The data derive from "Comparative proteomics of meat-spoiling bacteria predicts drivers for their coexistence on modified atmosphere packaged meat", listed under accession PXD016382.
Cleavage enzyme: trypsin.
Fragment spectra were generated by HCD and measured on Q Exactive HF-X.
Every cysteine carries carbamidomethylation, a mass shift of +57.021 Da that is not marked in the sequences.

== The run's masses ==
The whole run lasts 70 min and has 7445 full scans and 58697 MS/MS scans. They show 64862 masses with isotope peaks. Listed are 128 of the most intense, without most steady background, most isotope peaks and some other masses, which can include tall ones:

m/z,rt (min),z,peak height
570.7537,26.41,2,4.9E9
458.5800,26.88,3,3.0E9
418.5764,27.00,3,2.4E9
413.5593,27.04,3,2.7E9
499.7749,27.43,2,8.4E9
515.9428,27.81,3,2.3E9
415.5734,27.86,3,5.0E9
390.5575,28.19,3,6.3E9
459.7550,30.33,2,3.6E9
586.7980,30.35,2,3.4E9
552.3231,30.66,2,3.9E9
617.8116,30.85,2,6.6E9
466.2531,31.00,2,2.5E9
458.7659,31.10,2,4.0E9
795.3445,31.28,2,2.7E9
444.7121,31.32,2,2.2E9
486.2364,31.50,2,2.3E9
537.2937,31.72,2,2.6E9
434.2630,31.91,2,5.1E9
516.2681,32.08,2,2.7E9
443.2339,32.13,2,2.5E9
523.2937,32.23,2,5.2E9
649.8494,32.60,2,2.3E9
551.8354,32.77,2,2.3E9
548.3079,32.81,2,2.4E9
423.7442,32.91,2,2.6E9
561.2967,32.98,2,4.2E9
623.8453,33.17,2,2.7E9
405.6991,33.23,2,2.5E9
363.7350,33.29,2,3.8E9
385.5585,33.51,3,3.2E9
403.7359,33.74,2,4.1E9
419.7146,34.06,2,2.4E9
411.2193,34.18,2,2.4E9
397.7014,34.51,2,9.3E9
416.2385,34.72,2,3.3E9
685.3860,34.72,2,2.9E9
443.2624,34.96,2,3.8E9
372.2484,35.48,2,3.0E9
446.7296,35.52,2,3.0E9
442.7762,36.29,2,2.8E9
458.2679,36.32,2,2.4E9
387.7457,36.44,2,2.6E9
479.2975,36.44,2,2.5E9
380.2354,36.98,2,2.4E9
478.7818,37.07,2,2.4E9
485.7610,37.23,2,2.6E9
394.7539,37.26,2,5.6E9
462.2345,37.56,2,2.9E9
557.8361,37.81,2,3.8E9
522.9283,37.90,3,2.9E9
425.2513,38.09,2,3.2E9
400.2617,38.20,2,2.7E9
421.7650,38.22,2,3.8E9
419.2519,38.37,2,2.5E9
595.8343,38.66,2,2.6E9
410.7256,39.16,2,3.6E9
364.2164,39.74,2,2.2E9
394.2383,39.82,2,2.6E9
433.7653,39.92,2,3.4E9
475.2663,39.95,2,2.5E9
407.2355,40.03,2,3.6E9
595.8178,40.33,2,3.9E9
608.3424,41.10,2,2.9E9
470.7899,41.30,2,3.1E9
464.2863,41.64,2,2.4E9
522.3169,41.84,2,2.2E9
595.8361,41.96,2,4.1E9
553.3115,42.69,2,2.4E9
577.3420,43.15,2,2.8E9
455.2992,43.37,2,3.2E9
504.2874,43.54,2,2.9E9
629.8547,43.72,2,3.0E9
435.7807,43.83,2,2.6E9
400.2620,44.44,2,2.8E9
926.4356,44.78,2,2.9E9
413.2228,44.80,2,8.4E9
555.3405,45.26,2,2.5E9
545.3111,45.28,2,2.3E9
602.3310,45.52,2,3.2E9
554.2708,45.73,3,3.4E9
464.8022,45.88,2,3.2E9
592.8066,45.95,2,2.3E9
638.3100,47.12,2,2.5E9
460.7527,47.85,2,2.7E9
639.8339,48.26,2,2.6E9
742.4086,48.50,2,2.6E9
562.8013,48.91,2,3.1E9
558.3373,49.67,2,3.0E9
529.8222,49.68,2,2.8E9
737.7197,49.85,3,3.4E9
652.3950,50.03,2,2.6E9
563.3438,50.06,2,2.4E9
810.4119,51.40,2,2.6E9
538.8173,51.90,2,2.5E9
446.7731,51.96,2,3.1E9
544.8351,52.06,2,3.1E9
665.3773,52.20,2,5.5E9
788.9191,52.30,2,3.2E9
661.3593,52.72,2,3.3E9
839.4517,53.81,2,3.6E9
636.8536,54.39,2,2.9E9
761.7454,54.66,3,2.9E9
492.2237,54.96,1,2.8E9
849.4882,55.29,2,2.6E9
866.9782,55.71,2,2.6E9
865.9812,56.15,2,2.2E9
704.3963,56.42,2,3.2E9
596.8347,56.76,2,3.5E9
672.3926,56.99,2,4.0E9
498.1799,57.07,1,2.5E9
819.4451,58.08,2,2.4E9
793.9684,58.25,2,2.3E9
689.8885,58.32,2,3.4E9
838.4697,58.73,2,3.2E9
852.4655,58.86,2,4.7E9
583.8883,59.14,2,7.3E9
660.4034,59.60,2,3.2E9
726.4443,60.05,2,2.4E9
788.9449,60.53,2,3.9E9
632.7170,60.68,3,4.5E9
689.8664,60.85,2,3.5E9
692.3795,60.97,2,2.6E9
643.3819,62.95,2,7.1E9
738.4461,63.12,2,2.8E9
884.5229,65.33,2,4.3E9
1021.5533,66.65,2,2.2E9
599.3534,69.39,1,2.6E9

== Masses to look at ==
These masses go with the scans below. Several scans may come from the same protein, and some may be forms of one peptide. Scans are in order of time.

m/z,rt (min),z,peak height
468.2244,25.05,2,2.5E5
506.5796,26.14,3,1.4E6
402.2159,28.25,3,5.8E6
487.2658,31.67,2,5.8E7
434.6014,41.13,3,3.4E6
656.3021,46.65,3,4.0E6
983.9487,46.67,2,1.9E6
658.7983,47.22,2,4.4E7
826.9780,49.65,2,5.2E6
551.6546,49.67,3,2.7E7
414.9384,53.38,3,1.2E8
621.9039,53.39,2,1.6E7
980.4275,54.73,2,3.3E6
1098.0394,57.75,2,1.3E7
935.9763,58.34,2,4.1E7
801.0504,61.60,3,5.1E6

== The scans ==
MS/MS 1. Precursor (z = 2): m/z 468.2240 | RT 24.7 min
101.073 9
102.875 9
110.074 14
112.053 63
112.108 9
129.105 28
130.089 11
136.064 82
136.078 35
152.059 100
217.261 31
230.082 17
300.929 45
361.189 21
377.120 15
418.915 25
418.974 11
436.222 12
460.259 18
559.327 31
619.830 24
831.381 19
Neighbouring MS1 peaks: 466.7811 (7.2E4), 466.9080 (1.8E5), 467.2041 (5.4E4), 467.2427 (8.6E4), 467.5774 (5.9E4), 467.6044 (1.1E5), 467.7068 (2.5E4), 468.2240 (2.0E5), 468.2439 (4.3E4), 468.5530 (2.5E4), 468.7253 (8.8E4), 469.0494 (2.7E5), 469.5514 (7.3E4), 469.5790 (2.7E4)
Fragment assignments:
y3 361.189
y4 460.259
y5 559.327
b2 230.082
Call: NDM(+15.99)VVGER, probability 90%
Protein: lipoate--protein ligase (lplJ, A0A1D2LUD1)

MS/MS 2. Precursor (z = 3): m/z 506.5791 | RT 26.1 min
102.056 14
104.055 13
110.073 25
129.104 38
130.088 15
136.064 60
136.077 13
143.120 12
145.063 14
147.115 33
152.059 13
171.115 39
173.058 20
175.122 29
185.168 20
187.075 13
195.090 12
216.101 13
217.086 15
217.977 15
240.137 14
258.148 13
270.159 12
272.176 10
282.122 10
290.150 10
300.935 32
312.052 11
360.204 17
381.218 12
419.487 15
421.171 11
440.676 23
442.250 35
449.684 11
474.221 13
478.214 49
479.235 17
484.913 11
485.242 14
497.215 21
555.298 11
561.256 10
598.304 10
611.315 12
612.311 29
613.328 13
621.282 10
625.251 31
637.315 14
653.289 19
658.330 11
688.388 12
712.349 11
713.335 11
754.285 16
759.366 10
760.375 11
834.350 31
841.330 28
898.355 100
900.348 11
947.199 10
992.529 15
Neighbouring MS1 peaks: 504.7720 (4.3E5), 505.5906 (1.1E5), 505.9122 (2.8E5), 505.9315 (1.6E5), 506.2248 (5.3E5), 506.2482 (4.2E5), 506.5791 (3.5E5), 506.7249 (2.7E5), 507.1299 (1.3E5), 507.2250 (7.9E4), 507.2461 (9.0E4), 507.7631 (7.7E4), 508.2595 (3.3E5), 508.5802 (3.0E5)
Fragment assignments:
y1 147.115
y3 381.218
y5 611.315
y10++ 653.289
b5 613.328
b6 760.375
y1-H2O 129.104
y1-NH3 130.088
y10-CH4SO++ 621.282
a2 185.168
parent-CH4SO+++ 485.242
parent++ 759.366
Imm-E 102.056
Imm-M 104.055
Imm-Y 136.077
Call: VIRDEM(+15.99)M(+15.99)TEYAK, probability 90%
Protein: Ribonuclease HII (rnhB, A0A1D2LY78)
Likely co-fragmented peptide: IGSEMGM(+15.99)DR, 2+, precursor 506.22. Ions: b2 171.115, y1 175.122, b3 258.148, y2 290.150, y5 625.251, y7 841.330, y8 898.355

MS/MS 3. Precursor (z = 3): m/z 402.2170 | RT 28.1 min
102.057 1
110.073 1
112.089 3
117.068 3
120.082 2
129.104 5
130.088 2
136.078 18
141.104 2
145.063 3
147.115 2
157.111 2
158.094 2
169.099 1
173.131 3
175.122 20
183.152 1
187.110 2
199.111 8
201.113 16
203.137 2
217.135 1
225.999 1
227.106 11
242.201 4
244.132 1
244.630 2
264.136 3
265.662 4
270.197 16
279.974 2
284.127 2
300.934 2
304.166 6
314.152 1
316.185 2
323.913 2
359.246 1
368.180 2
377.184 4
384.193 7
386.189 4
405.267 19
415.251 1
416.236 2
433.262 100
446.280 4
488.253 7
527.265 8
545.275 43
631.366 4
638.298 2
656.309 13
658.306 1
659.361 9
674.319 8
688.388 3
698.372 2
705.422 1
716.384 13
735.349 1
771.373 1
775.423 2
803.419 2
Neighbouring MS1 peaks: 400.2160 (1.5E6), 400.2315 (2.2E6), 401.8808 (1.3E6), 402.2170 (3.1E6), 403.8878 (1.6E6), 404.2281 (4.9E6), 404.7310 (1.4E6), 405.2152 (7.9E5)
Fragment assignments: -
Call: unassigned

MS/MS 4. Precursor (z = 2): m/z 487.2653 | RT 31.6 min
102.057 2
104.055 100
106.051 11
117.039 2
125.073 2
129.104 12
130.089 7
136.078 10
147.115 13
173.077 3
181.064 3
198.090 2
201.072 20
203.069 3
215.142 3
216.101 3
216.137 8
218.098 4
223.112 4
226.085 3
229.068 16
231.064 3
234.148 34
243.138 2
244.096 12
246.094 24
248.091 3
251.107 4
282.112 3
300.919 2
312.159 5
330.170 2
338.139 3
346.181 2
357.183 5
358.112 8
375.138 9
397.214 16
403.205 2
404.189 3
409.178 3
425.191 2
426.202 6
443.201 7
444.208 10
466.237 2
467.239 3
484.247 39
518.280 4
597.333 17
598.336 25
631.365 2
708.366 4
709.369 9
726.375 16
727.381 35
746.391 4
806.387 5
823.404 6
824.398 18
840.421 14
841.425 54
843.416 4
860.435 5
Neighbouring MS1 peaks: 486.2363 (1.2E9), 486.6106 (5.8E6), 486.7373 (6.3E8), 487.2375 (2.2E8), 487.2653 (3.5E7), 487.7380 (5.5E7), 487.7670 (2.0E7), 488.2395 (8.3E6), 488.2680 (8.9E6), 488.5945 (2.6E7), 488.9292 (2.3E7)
Fragment assignments:
y1 147.115
y4 518.280
y5 631.365
y6 746.391
y7 860.435
y1-H2O 129.104
y1-NH3 130.089
y7-NH3 843.416
Call: INDISHFK, probability 90%
Protein: phosphoglycerate mutase (2,3-diphosphoglycerate-dependent) (CNY62_04110, A0A1D2LUP8)
Likely co-fragmented peptide: MNELSYSK, 2+, precursor 486.24. Ions: y2 234.148, b2 246.094, b3 375.138, y3 397.214, y4 484.247, y5 597.333, y6 726.375, y7 840.421

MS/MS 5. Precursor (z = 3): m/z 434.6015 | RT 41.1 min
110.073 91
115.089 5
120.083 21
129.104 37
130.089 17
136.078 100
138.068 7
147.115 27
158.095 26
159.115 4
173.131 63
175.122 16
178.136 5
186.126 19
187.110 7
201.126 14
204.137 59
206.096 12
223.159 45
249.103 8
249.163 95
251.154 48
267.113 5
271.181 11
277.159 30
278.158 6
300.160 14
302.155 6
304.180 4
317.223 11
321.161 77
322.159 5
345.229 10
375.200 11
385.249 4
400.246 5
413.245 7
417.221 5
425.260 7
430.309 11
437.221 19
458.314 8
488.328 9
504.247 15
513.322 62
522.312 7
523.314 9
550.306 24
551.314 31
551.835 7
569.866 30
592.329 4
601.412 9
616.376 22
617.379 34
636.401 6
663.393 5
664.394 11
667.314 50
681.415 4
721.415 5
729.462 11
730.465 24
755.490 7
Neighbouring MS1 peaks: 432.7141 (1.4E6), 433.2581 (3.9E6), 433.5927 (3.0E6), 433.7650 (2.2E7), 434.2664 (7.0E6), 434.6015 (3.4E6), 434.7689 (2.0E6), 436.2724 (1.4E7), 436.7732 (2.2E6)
Fragment assignments:
y1 175.122
y3 345.229
y4 458.314
y7 755.490
y9++ 513.322
y10++ 569.866
b2 277.159
y1-NH3 158.095
a2 249.163
Imm-Y 136.078
Call: YINRPSIIIGR, probability 99%
Protein: lipoate--protein ligase (lplJ, A0A1D2LUD1)

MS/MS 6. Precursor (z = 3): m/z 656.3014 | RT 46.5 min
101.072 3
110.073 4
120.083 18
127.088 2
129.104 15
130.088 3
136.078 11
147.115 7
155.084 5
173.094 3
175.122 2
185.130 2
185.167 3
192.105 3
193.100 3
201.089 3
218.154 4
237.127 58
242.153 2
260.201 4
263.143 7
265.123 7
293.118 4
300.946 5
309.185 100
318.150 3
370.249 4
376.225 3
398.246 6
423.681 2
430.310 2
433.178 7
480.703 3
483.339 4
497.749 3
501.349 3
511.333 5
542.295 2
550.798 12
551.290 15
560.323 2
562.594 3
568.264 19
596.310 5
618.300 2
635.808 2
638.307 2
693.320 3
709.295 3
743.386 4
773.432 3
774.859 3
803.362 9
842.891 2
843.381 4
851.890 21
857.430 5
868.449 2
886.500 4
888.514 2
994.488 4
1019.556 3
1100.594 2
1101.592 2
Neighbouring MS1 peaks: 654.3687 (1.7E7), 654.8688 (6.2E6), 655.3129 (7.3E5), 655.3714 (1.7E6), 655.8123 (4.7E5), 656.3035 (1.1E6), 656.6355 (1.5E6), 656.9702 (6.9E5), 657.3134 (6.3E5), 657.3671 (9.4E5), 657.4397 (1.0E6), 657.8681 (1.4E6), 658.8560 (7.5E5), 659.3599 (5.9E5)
Fragment assignments:
y1 147.115
y2 218.154
y4 376.225
y6 596.310
y7 743.386
y8 857.430
y9 994.488
y9++ 497.749
y11++ 635.808
y12++ 693.320
y13++ 774.859
y14++ 803.362
y15++ 851.890
y15+++ 568.264
b2 265.123
y1-H2O 129.104
y1-NH3 130.088
y15-H2O++ 842.891
y15-NH3++ 843.381
a2 237.127
int(YPG) 318.150
int(PGYD) 433.178
int(PGYDFE) 709.295
Imm-H 110.073
Imm-F 120.083
Imm-Y 136.078
Call: TYPGYDFEHNFGYGTAK, probability 99%
Protein: Ribonuclease HII (rnhB, A0A1D2LY78)

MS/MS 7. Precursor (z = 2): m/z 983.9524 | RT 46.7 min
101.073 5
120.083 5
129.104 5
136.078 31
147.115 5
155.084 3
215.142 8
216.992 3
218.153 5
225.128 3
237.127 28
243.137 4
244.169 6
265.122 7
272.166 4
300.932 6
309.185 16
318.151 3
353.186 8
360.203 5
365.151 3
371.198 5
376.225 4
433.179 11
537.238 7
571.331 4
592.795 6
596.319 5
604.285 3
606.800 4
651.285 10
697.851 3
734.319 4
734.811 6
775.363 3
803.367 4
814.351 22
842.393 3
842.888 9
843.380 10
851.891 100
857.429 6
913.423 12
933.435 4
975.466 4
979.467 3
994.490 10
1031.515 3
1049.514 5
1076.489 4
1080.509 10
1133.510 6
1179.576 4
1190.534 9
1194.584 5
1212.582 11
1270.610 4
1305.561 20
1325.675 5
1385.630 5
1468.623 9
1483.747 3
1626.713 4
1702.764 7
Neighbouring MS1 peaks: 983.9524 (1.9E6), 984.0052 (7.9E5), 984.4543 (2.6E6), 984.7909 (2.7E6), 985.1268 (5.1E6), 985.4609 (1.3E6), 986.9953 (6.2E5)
Same neutral mass as scan 6, in a different charge state and at about the same time. The peaks in common include scan 6's y1, y2, y4, y6, y8, y9, y14++ and y15++.
Fragment assignments:
y1 147.115
y2 218.153
y4 376.225
y6 596.319
y8 857.429
y9 994.490
y11 1270.610
y12 1385.630
y14++ 803.367
y15 1702.764
y15++ 851.891
b2 265.122
y1-H2O 129.104
y15-H2O++ 842.888
y15-NH3++ 843.380
a2 237.127
int(PG) 155.084
int(YPG) 318.151
int(PGYD) 433.179
Imm-F 120.083
Imm-Y 136.078
Call: TYPGYDFEHNFGYGTAK, probability 99%
Protein: Ribonuclease HII (rnhB, A0A1D2LY78)

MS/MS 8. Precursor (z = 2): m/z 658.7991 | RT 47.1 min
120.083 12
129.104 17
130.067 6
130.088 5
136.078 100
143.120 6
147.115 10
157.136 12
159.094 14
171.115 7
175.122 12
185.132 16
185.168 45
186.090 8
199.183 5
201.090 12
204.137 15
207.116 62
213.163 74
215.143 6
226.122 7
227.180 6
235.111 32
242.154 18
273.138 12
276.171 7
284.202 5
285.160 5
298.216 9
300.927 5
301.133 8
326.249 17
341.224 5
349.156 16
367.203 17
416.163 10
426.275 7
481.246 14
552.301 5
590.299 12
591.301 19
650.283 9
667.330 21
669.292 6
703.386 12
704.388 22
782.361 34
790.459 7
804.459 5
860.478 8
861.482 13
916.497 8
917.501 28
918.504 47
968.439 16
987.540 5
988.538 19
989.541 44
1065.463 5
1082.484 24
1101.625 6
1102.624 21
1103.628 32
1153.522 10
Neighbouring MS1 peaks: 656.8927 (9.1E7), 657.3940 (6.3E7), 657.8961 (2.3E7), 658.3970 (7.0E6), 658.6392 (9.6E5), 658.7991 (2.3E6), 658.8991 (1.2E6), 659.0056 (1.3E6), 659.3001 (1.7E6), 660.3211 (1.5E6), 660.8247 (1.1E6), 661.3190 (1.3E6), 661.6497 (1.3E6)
Fragment assignments:
y1 147.115
y2 204.137
y3 367.203
y4 481.246
y5 667.330
y6 782.361
y7 968.439
y8 1082.484
y9 1153.522
b2 235.111
b3 349.156
y1-H2O 129.104
y1-NH3 130.088
y8-NH3 1065.463
a2 207.116
parent-NH3++ 650.283
int(NWD) 416.163
Imm-Y 136.078
Imm-W 159.094
Call: YANWDWNYGK, probability 99%
Protein: lipoate--protein ligase (lplJ, A0A1D2LUD1)

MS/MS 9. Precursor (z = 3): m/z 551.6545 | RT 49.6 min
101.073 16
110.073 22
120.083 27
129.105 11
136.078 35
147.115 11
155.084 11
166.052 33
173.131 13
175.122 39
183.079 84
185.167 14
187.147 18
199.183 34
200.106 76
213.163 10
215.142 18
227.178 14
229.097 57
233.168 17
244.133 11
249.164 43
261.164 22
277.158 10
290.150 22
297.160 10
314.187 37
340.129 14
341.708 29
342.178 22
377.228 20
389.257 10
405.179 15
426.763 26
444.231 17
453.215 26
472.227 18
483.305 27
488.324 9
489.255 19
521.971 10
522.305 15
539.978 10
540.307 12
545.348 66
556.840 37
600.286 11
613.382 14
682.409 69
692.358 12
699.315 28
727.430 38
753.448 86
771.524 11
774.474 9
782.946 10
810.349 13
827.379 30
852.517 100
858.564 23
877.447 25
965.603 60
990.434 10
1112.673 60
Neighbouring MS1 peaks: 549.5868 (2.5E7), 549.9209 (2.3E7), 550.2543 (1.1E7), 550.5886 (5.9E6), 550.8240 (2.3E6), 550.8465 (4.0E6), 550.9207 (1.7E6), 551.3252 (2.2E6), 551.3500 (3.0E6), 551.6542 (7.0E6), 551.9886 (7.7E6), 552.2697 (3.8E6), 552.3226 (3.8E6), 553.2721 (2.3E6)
Fragment assignments:
y1 175.122
y3 389.257
y4 488.324
y5 545.348
y6 682.409
y6++ 341.708
y7 753.448
y7++ 377.228
y8 852.517
y8++ 426.763
y9 965.603
y9++ 483.305
y10 1112.673
y10++ 556.840
y11++ 613.382
y14++ 727.430
b2 200.106
y15-NH3++ 782.946
b2-NH3 183.079
int(IV-CO) 185.167
int(TI-CO) 187.147
int(IV) 213.163
int(TI) 215.142
int(GGN) 229.097
int(IF-CO) 233.168
int(IF) 261.164
Imm-Q 101.073
Imm-H 110.073
Imm-F 120.083
Call: AQGGNIFIVAHGVTIR, probability 99%
Protein: phosphoglycerate mutase (2,3-diphosphoglycerate-dependent) (CNY62_04110, A0A1D2LUP8)

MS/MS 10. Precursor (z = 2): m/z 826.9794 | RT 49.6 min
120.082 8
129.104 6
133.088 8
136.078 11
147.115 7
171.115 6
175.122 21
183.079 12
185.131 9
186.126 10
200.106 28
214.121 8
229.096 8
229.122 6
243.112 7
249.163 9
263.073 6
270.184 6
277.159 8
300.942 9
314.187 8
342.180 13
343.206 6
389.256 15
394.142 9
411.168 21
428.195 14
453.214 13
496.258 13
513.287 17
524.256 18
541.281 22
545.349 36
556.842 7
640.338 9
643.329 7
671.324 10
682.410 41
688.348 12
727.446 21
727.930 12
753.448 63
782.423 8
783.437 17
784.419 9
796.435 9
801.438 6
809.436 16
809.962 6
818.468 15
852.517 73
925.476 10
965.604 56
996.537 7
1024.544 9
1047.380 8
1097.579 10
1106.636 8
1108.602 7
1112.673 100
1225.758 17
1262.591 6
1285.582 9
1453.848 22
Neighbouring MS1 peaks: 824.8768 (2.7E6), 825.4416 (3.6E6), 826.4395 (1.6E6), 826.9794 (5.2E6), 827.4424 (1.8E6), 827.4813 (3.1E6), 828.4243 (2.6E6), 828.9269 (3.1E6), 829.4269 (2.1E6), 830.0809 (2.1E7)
Same neutral mass as scan 9, in a different charge state and at about the same time. The peaks in common include that scan's y3, y5, y6, y7, y8, y9, y10 and y10++.
Fragment assignments:
y1 175.122
y3 389.256
y5 545.349
y6 682.410
y7 753.448
y8 852.517
y9 965.604
y10 1112.673
y10++ 556.842
y11 1225.758
y14 1453.848
b2 200.106
b5 428.195
b6 541.281
b7 688.348
b8 801.438
b11 1108.602
b2-NH3 183.079
b5-NH3 411.168
b6-NH3 524.256
b7-NH3 671.324
a6 513.287
parent-NH3++ 818.468
int(VA) 171.115
int(GGN) 229.096
int(QGG) 243.112
int(GGNI) 342.180
Imm-F 120.082
Call: AQGGNIFIVAHGVTIR, probability 99%
Protein: phosphoglycerate mutase (2,3-diphosphoglycerate-dependent) (CNY62_04110, A0A1D2LUP8)

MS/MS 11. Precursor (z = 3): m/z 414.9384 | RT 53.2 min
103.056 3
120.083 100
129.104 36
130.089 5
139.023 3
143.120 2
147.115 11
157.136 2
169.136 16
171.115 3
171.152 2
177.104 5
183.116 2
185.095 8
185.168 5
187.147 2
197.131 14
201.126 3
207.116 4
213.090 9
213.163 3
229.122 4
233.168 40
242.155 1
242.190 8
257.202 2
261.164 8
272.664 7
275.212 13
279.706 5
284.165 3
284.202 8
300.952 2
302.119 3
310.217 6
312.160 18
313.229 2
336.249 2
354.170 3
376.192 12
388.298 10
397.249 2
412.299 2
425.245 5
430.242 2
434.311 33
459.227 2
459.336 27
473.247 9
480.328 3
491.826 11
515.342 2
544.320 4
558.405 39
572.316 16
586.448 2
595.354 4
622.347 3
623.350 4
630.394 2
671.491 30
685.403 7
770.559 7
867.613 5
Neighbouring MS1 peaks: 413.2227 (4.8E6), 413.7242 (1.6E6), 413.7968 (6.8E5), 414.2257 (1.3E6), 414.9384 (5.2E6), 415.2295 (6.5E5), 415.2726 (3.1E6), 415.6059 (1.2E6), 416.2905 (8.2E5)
Fragment assignments:
y1 147.115
y2 275.212
y3 388.298
y4 459.336
y5 558.405
y5++ 279.706
y6 671.491
y6++ 336.249
y7 770.559
y8 867.613
y8++ 434.311
y9++ 491.826
b2 261.164
b3 376.192
b4 473.247
b5 572.316
b6 685.403
y1-H2O 129.104
y1-NH3 130.089
y2-H2O 257.202
a2 233.168
a5 544.320
int(VA-CO) 143.120
int(PV-CO) 169.136
int(VA) 171.115
int(DP-CO) 185.095
int(VI-CO) 185.168
int(PV) 197.131
int(LD-CO) 201.126
int(DP) 213.090
int(VI) 213.163
int(LD) 229.122
int(LK) 242.190
int(IVA) 284.202
int(PVI) 310.217
int(DPV) 312.160
int(ALK) 313.229
int(VALK) 412.299
int(LDPV) 425.245
int(PVIVA) 480.328
Imm-F 120.083
Call: FLDPVIVALKK, probability 99%
Protein: lipoate--protein ligase (lplJ, A0A1D2LUD1)

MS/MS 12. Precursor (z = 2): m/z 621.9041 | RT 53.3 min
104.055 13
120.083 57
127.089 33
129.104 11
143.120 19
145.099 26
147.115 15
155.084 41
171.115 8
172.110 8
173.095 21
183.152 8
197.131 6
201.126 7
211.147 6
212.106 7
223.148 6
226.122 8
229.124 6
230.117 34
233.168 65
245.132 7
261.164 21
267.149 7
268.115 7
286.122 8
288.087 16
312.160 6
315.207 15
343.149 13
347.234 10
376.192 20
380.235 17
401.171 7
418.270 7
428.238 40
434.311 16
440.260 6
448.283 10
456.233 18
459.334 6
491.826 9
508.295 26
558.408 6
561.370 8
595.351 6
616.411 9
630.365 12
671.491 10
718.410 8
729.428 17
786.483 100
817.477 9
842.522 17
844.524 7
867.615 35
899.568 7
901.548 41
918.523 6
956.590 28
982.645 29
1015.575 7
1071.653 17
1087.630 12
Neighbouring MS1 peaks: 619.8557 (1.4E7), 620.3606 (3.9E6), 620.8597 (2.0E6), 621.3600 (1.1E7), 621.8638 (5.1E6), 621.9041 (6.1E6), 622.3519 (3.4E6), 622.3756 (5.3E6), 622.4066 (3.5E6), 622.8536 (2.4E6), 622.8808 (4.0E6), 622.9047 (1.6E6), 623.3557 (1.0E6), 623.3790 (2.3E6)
Same neutral mass as scan 11, in a different charge state and at about the same time. Recurring here: that scan's b3, y1, y4, y5, y6, y8, y8++ and y9++.
Fragment assignments:
y1 147.115
y4 459.334
y5 558.408
y6 671.491
y8 867.615
y8++ 434.311
y9 982.645
y9++ 491.826
b2 261.164
b3 376.192
y1-H2O 129.104
a2 233.168
int(DPV) 312.160
Imm-F 120.083
Call: FLDPVIVALKK, probability 99%
Protein: lipoate--protein ligase (lplJ, A0A1D2LUD1)
Likely co-fragmented peptide: TAGIGDIVVATVK, 2+, precursor 622.38. Ions: b2 173.095, b3 230.117, y3 347.234, y4 418.270, y6 616.411, y8 844.524, y9 901.548, y11 1071.653

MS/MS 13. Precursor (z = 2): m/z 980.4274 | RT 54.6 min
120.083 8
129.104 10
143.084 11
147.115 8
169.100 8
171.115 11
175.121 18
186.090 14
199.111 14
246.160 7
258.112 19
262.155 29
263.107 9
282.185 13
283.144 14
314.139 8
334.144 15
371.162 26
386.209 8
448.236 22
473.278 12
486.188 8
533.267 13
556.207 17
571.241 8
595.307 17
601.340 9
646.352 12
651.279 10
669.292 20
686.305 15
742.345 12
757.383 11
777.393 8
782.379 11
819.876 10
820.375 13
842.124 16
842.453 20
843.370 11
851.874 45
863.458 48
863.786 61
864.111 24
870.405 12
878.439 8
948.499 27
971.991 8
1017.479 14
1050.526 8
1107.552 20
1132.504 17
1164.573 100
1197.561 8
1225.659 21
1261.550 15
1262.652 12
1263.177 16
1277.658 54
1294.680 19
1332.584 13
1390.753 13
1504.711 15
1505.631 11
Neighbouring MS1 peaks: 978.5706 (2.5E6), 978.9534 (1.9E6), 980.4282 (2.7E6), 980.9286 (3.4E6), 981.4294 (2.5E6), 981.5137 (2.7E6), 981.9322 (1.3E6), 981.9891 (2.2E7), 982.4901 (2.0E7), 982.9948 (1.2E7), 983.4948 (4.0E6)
Fragment assignments:
y1 175.121
y2 262.155
y3 448.236
y4 595.307
y5 742.345
y6 870.405
y7 1017.479
y8 1132.504
y9 1261.550
y10 1332.584
y14++ 851.874
b2 143.084
b3 258.112
y14-CH4SO++ 819.876
int(DPT) 314.139
int(DPTG) 371.162
int(PTGDAE) 571.241
Imm-F 120.083
y14-CH4SO++ 13C 820.375
Call: AADPTGDAEDFQM(+15.99)FWSR, probability 99%
Protein: phosphoglycerate mutase (2,3-diphosphoglycerate-dependent) (CNY62_04110, A0A1D2LUP8)

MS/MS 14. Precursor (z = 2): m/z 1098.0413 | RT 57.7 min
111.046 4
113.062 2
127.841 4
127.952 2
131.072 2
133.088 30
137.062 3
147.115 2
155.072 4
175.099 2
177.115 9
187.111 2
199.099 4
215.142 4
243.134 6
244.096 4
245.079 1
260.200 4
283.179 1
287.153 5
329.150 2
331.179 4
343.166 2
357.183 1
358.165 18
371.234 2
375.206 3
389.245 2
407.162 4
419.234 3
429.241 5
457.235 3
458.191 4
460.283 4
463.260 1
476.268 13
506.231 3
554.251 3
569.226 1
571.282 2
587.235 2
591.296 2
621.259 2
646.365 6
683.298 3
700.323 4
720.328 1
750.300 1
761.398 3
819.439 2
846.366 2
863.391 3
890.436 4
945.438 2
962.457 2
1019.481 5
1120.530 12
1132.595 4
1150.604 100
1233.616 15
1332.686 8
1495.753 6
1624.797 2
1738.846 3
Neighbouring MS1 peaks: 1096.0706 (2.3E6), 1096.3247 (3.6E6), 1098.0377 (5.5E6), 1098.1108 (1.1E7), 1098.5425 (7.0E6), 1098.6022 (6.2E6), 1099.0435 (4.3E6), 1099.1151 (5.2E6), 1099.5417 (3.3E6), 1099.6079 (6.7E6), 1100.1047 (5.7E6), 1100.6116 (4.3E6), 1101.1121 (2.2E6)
Fragment assignments:
y1 147.115
y2 260.200
y3 389.245
y4 460.283
y5 646.365
y6 761.398
y7 890.436
y8 1019.481
y9 1120.530
y10 1233.616
y11 1332.686
y12 1495.753
y13 1624.797
y14 1738.846
b2 243.134
b3 358.165
b4 457.235
b5 571.282
b6 700.323
b7 863.391
b8 962.457
y3-H2O 371.234
b5-NH3 554.251
b6-NH3 683.298
b7-NH3 846.366
b8-NH3 945.438
a2 215.142
a4 429.241
int(DVN) 329.150
int(VNE) 343.166
int(NEY) 407.162
int(EDVN) 458.191
int(VNEY) 506.231
Call: IEDVNEYVLTEEDWAEIK, probability 99%
Protein: lipoate--protein ligase (lplJ, A0A1D2LUD1)

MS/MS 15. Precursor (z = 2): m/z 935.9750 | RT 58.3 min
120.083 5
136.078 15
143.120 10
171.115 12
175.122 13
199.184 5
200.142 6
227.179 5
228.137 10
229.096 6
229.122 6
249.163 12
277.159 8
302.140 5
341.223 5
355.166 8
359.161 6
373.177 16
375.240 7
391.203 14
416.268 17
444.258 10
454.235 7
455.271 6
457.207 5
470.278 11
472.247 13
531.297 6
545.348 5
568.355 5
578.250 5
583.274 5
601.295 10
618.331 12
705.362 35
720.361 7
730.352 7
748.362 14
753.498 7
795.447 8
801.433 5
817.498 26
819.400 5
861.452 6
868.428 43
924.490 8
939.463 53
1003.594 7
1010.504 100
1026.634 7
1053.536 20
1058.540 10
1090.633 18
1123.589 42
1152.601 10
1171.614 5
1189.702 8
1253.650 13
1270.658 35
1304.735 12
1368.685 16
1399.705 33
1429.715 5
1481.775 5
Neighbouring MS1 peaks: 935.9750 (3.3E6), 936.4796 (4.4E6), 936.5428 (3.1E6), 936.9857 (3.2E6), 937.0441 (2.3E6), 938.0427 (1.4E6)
Fragment assignments:
y1 175.122
y3 416.268
y4 531.297
y5 618.331
y6 705.362
y7 868.428
y8 939.463
y9 1010.504
y10 1123.589
y11 1270.658
y12 1399.705
b2 171.115
b4 373.177
b5 472.247
b6 601.295
b7 748.362
b8 861.452
b4-H2O 355.166
b5-H2O 454.235
b7-H2O 730.352
a2 143.120
int(VE) 229.122
int(SDV) 302.140
Imm-F 120.083
Imm-Y 136.078
Call: GLSDVEFIAAYSSDLQR, probability 99%
Protein: phosphoglycerate mutase (2,3-diphosphoglycerate-dependent) (CNY62_04110, A0A1D2LUP8)

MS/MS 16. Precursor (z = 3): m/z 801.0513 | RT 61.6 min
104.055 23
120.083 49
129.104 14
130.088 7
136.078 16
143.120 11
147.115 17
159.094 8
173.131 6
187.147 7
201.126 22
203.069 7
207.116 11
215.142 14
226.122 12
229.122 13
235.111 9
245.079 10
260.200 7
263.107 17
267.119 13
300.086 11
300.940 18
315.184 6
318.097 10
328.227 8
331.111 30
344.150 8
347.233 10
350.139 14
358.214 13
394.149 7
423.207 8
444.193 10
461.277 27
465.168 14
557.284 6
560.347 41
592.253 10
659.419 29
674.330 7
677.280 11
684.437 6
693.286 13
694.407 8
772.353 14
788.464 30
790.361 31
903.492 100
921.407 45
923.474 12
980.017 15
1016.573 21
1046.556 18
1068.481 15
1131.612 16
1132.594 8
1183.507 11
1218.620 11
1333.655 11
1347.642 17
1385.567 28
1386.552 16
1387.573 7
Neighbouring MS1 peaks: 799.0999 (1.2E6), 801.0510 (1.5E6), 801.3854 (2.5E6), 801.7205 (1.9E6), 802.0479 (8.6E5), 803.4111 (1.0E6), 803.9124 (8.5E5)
Fragment assignments:
y1 147.115
y2 260.200
y3 347.233
y4 461.277
y5 560.347
y6 659.419
y7 788.464
y8 903.492
y9 1016.573
y10 1131.612
y12 1333.655
b6 677.280
b7 790.361
b8 921.407
b9 1068.481
b10 1183.507
b10++ 592.253
b12 1385.567
b12++ 693.286
y1-H2O 129.104
y1-NH3 130.088
b7-H2O 772.353
a2 267.119
int(SL-CO) 173.131
int(TL-CO) 187.147
int(SL) 201.126
int(DS) 203.069
int(TL) 215.142
int(DI) 229.122
int(FD-CO) 235.111
int(DE) 245.079
int(FD) 263.107
int(DSD-H2O) 300.086
int(DSD) 318.097
int(DID) 344.150
int(FDS) 350.139
int(MFD) 394.149
int(FDSD) 465.168
Imm-M 104.055
Imm-F 120.083
Imm-Y 136.078
Call: MYSHGTLMFDSDIDEVVNSLK, probability 99%
Protein: lipoate--protein ligase (lplJ, A0A1D2LUD1)

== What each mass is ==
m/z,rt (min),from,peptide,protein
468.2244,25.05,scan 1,NDM(+15.99)VVGER,lplJ
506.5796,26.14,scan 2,VIRDEM(+15.99)M(+15.99)TEYAK,rnhB
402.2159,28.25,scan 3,unlabelled,-
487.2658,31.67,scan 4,INDISHFK,"phosphoglycerate mutase (2,3-diphosphoglycerate-dependent) (A0A1D2LUP8)"
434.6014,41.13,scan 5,YINRPSIIIGR,lplJ
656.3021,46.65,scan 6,TYPGYDFEHNFGYGTAK,rnhB
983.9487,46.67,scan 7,TYPGYDFEHNFGYGTAK,rnhB
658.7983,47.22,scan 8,YANWDWNYGK,lplJ
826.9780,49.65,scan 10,AQGGNIFIVAHGVTIR,"phosphoglycerate mutase (2,3-diphosphoglycerate-dependent) (A0A1D2LUP8)"
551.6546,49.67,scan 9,AQGGNIFIVAHGVTIR,"phosphoglycerate mutase (2,3-diphosphoglycerate-dependent) (A0A1D2LUP8)"
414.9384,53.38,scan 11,FLDPVIVALKK,lplJ
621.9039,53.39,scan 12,FLDPVIVALKK,lplJ
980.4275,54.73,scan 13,AADPTGDAEDFQM(+15.99)FWSR,"phosphoglycerate mutase (2,3-diphosphoglycerate-dependent) (A0A1D2LUP8)"
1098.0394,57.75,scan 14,IEDVNEYVLTEEDWAEIK,lplJ
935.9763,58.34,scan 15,GLSDVEFIAAYSSDLQR,"phosphoglycerate mutase (2,3-diphosphoglycerate-dependent) (A0A1D2LUP8)"
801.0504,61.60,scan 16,MYSHGTLMFDSDIDEVVNSLK,lplJ

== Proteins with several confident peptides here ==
- Scans 1, 5, 8, 11, 12, 14 and 16: 6 peptides of lipoate--protein ligase (lplJ, A0A1D2LUD1). These scans cover residues 36-46, 102-112, 123-130, 144-164, 212-229 and 236-245 of its 331 residues.
- Scans 2, 6 and 7: 2 peptides of Ribonuclease HII (rnhB, A0A1D2LY78). These scans cover residues 204-232 of its 257 residues.
- Scans 4, 9, 10, 13 and 15: 4 peptides of phosphoglycerate mutase (2,3-diphosphoglycerate-dependent) (CNY62_04110, A0A1D2LUP8). These scans cover residues 45-61, 134-150, 164-179 and 215-222 of its 223 residues.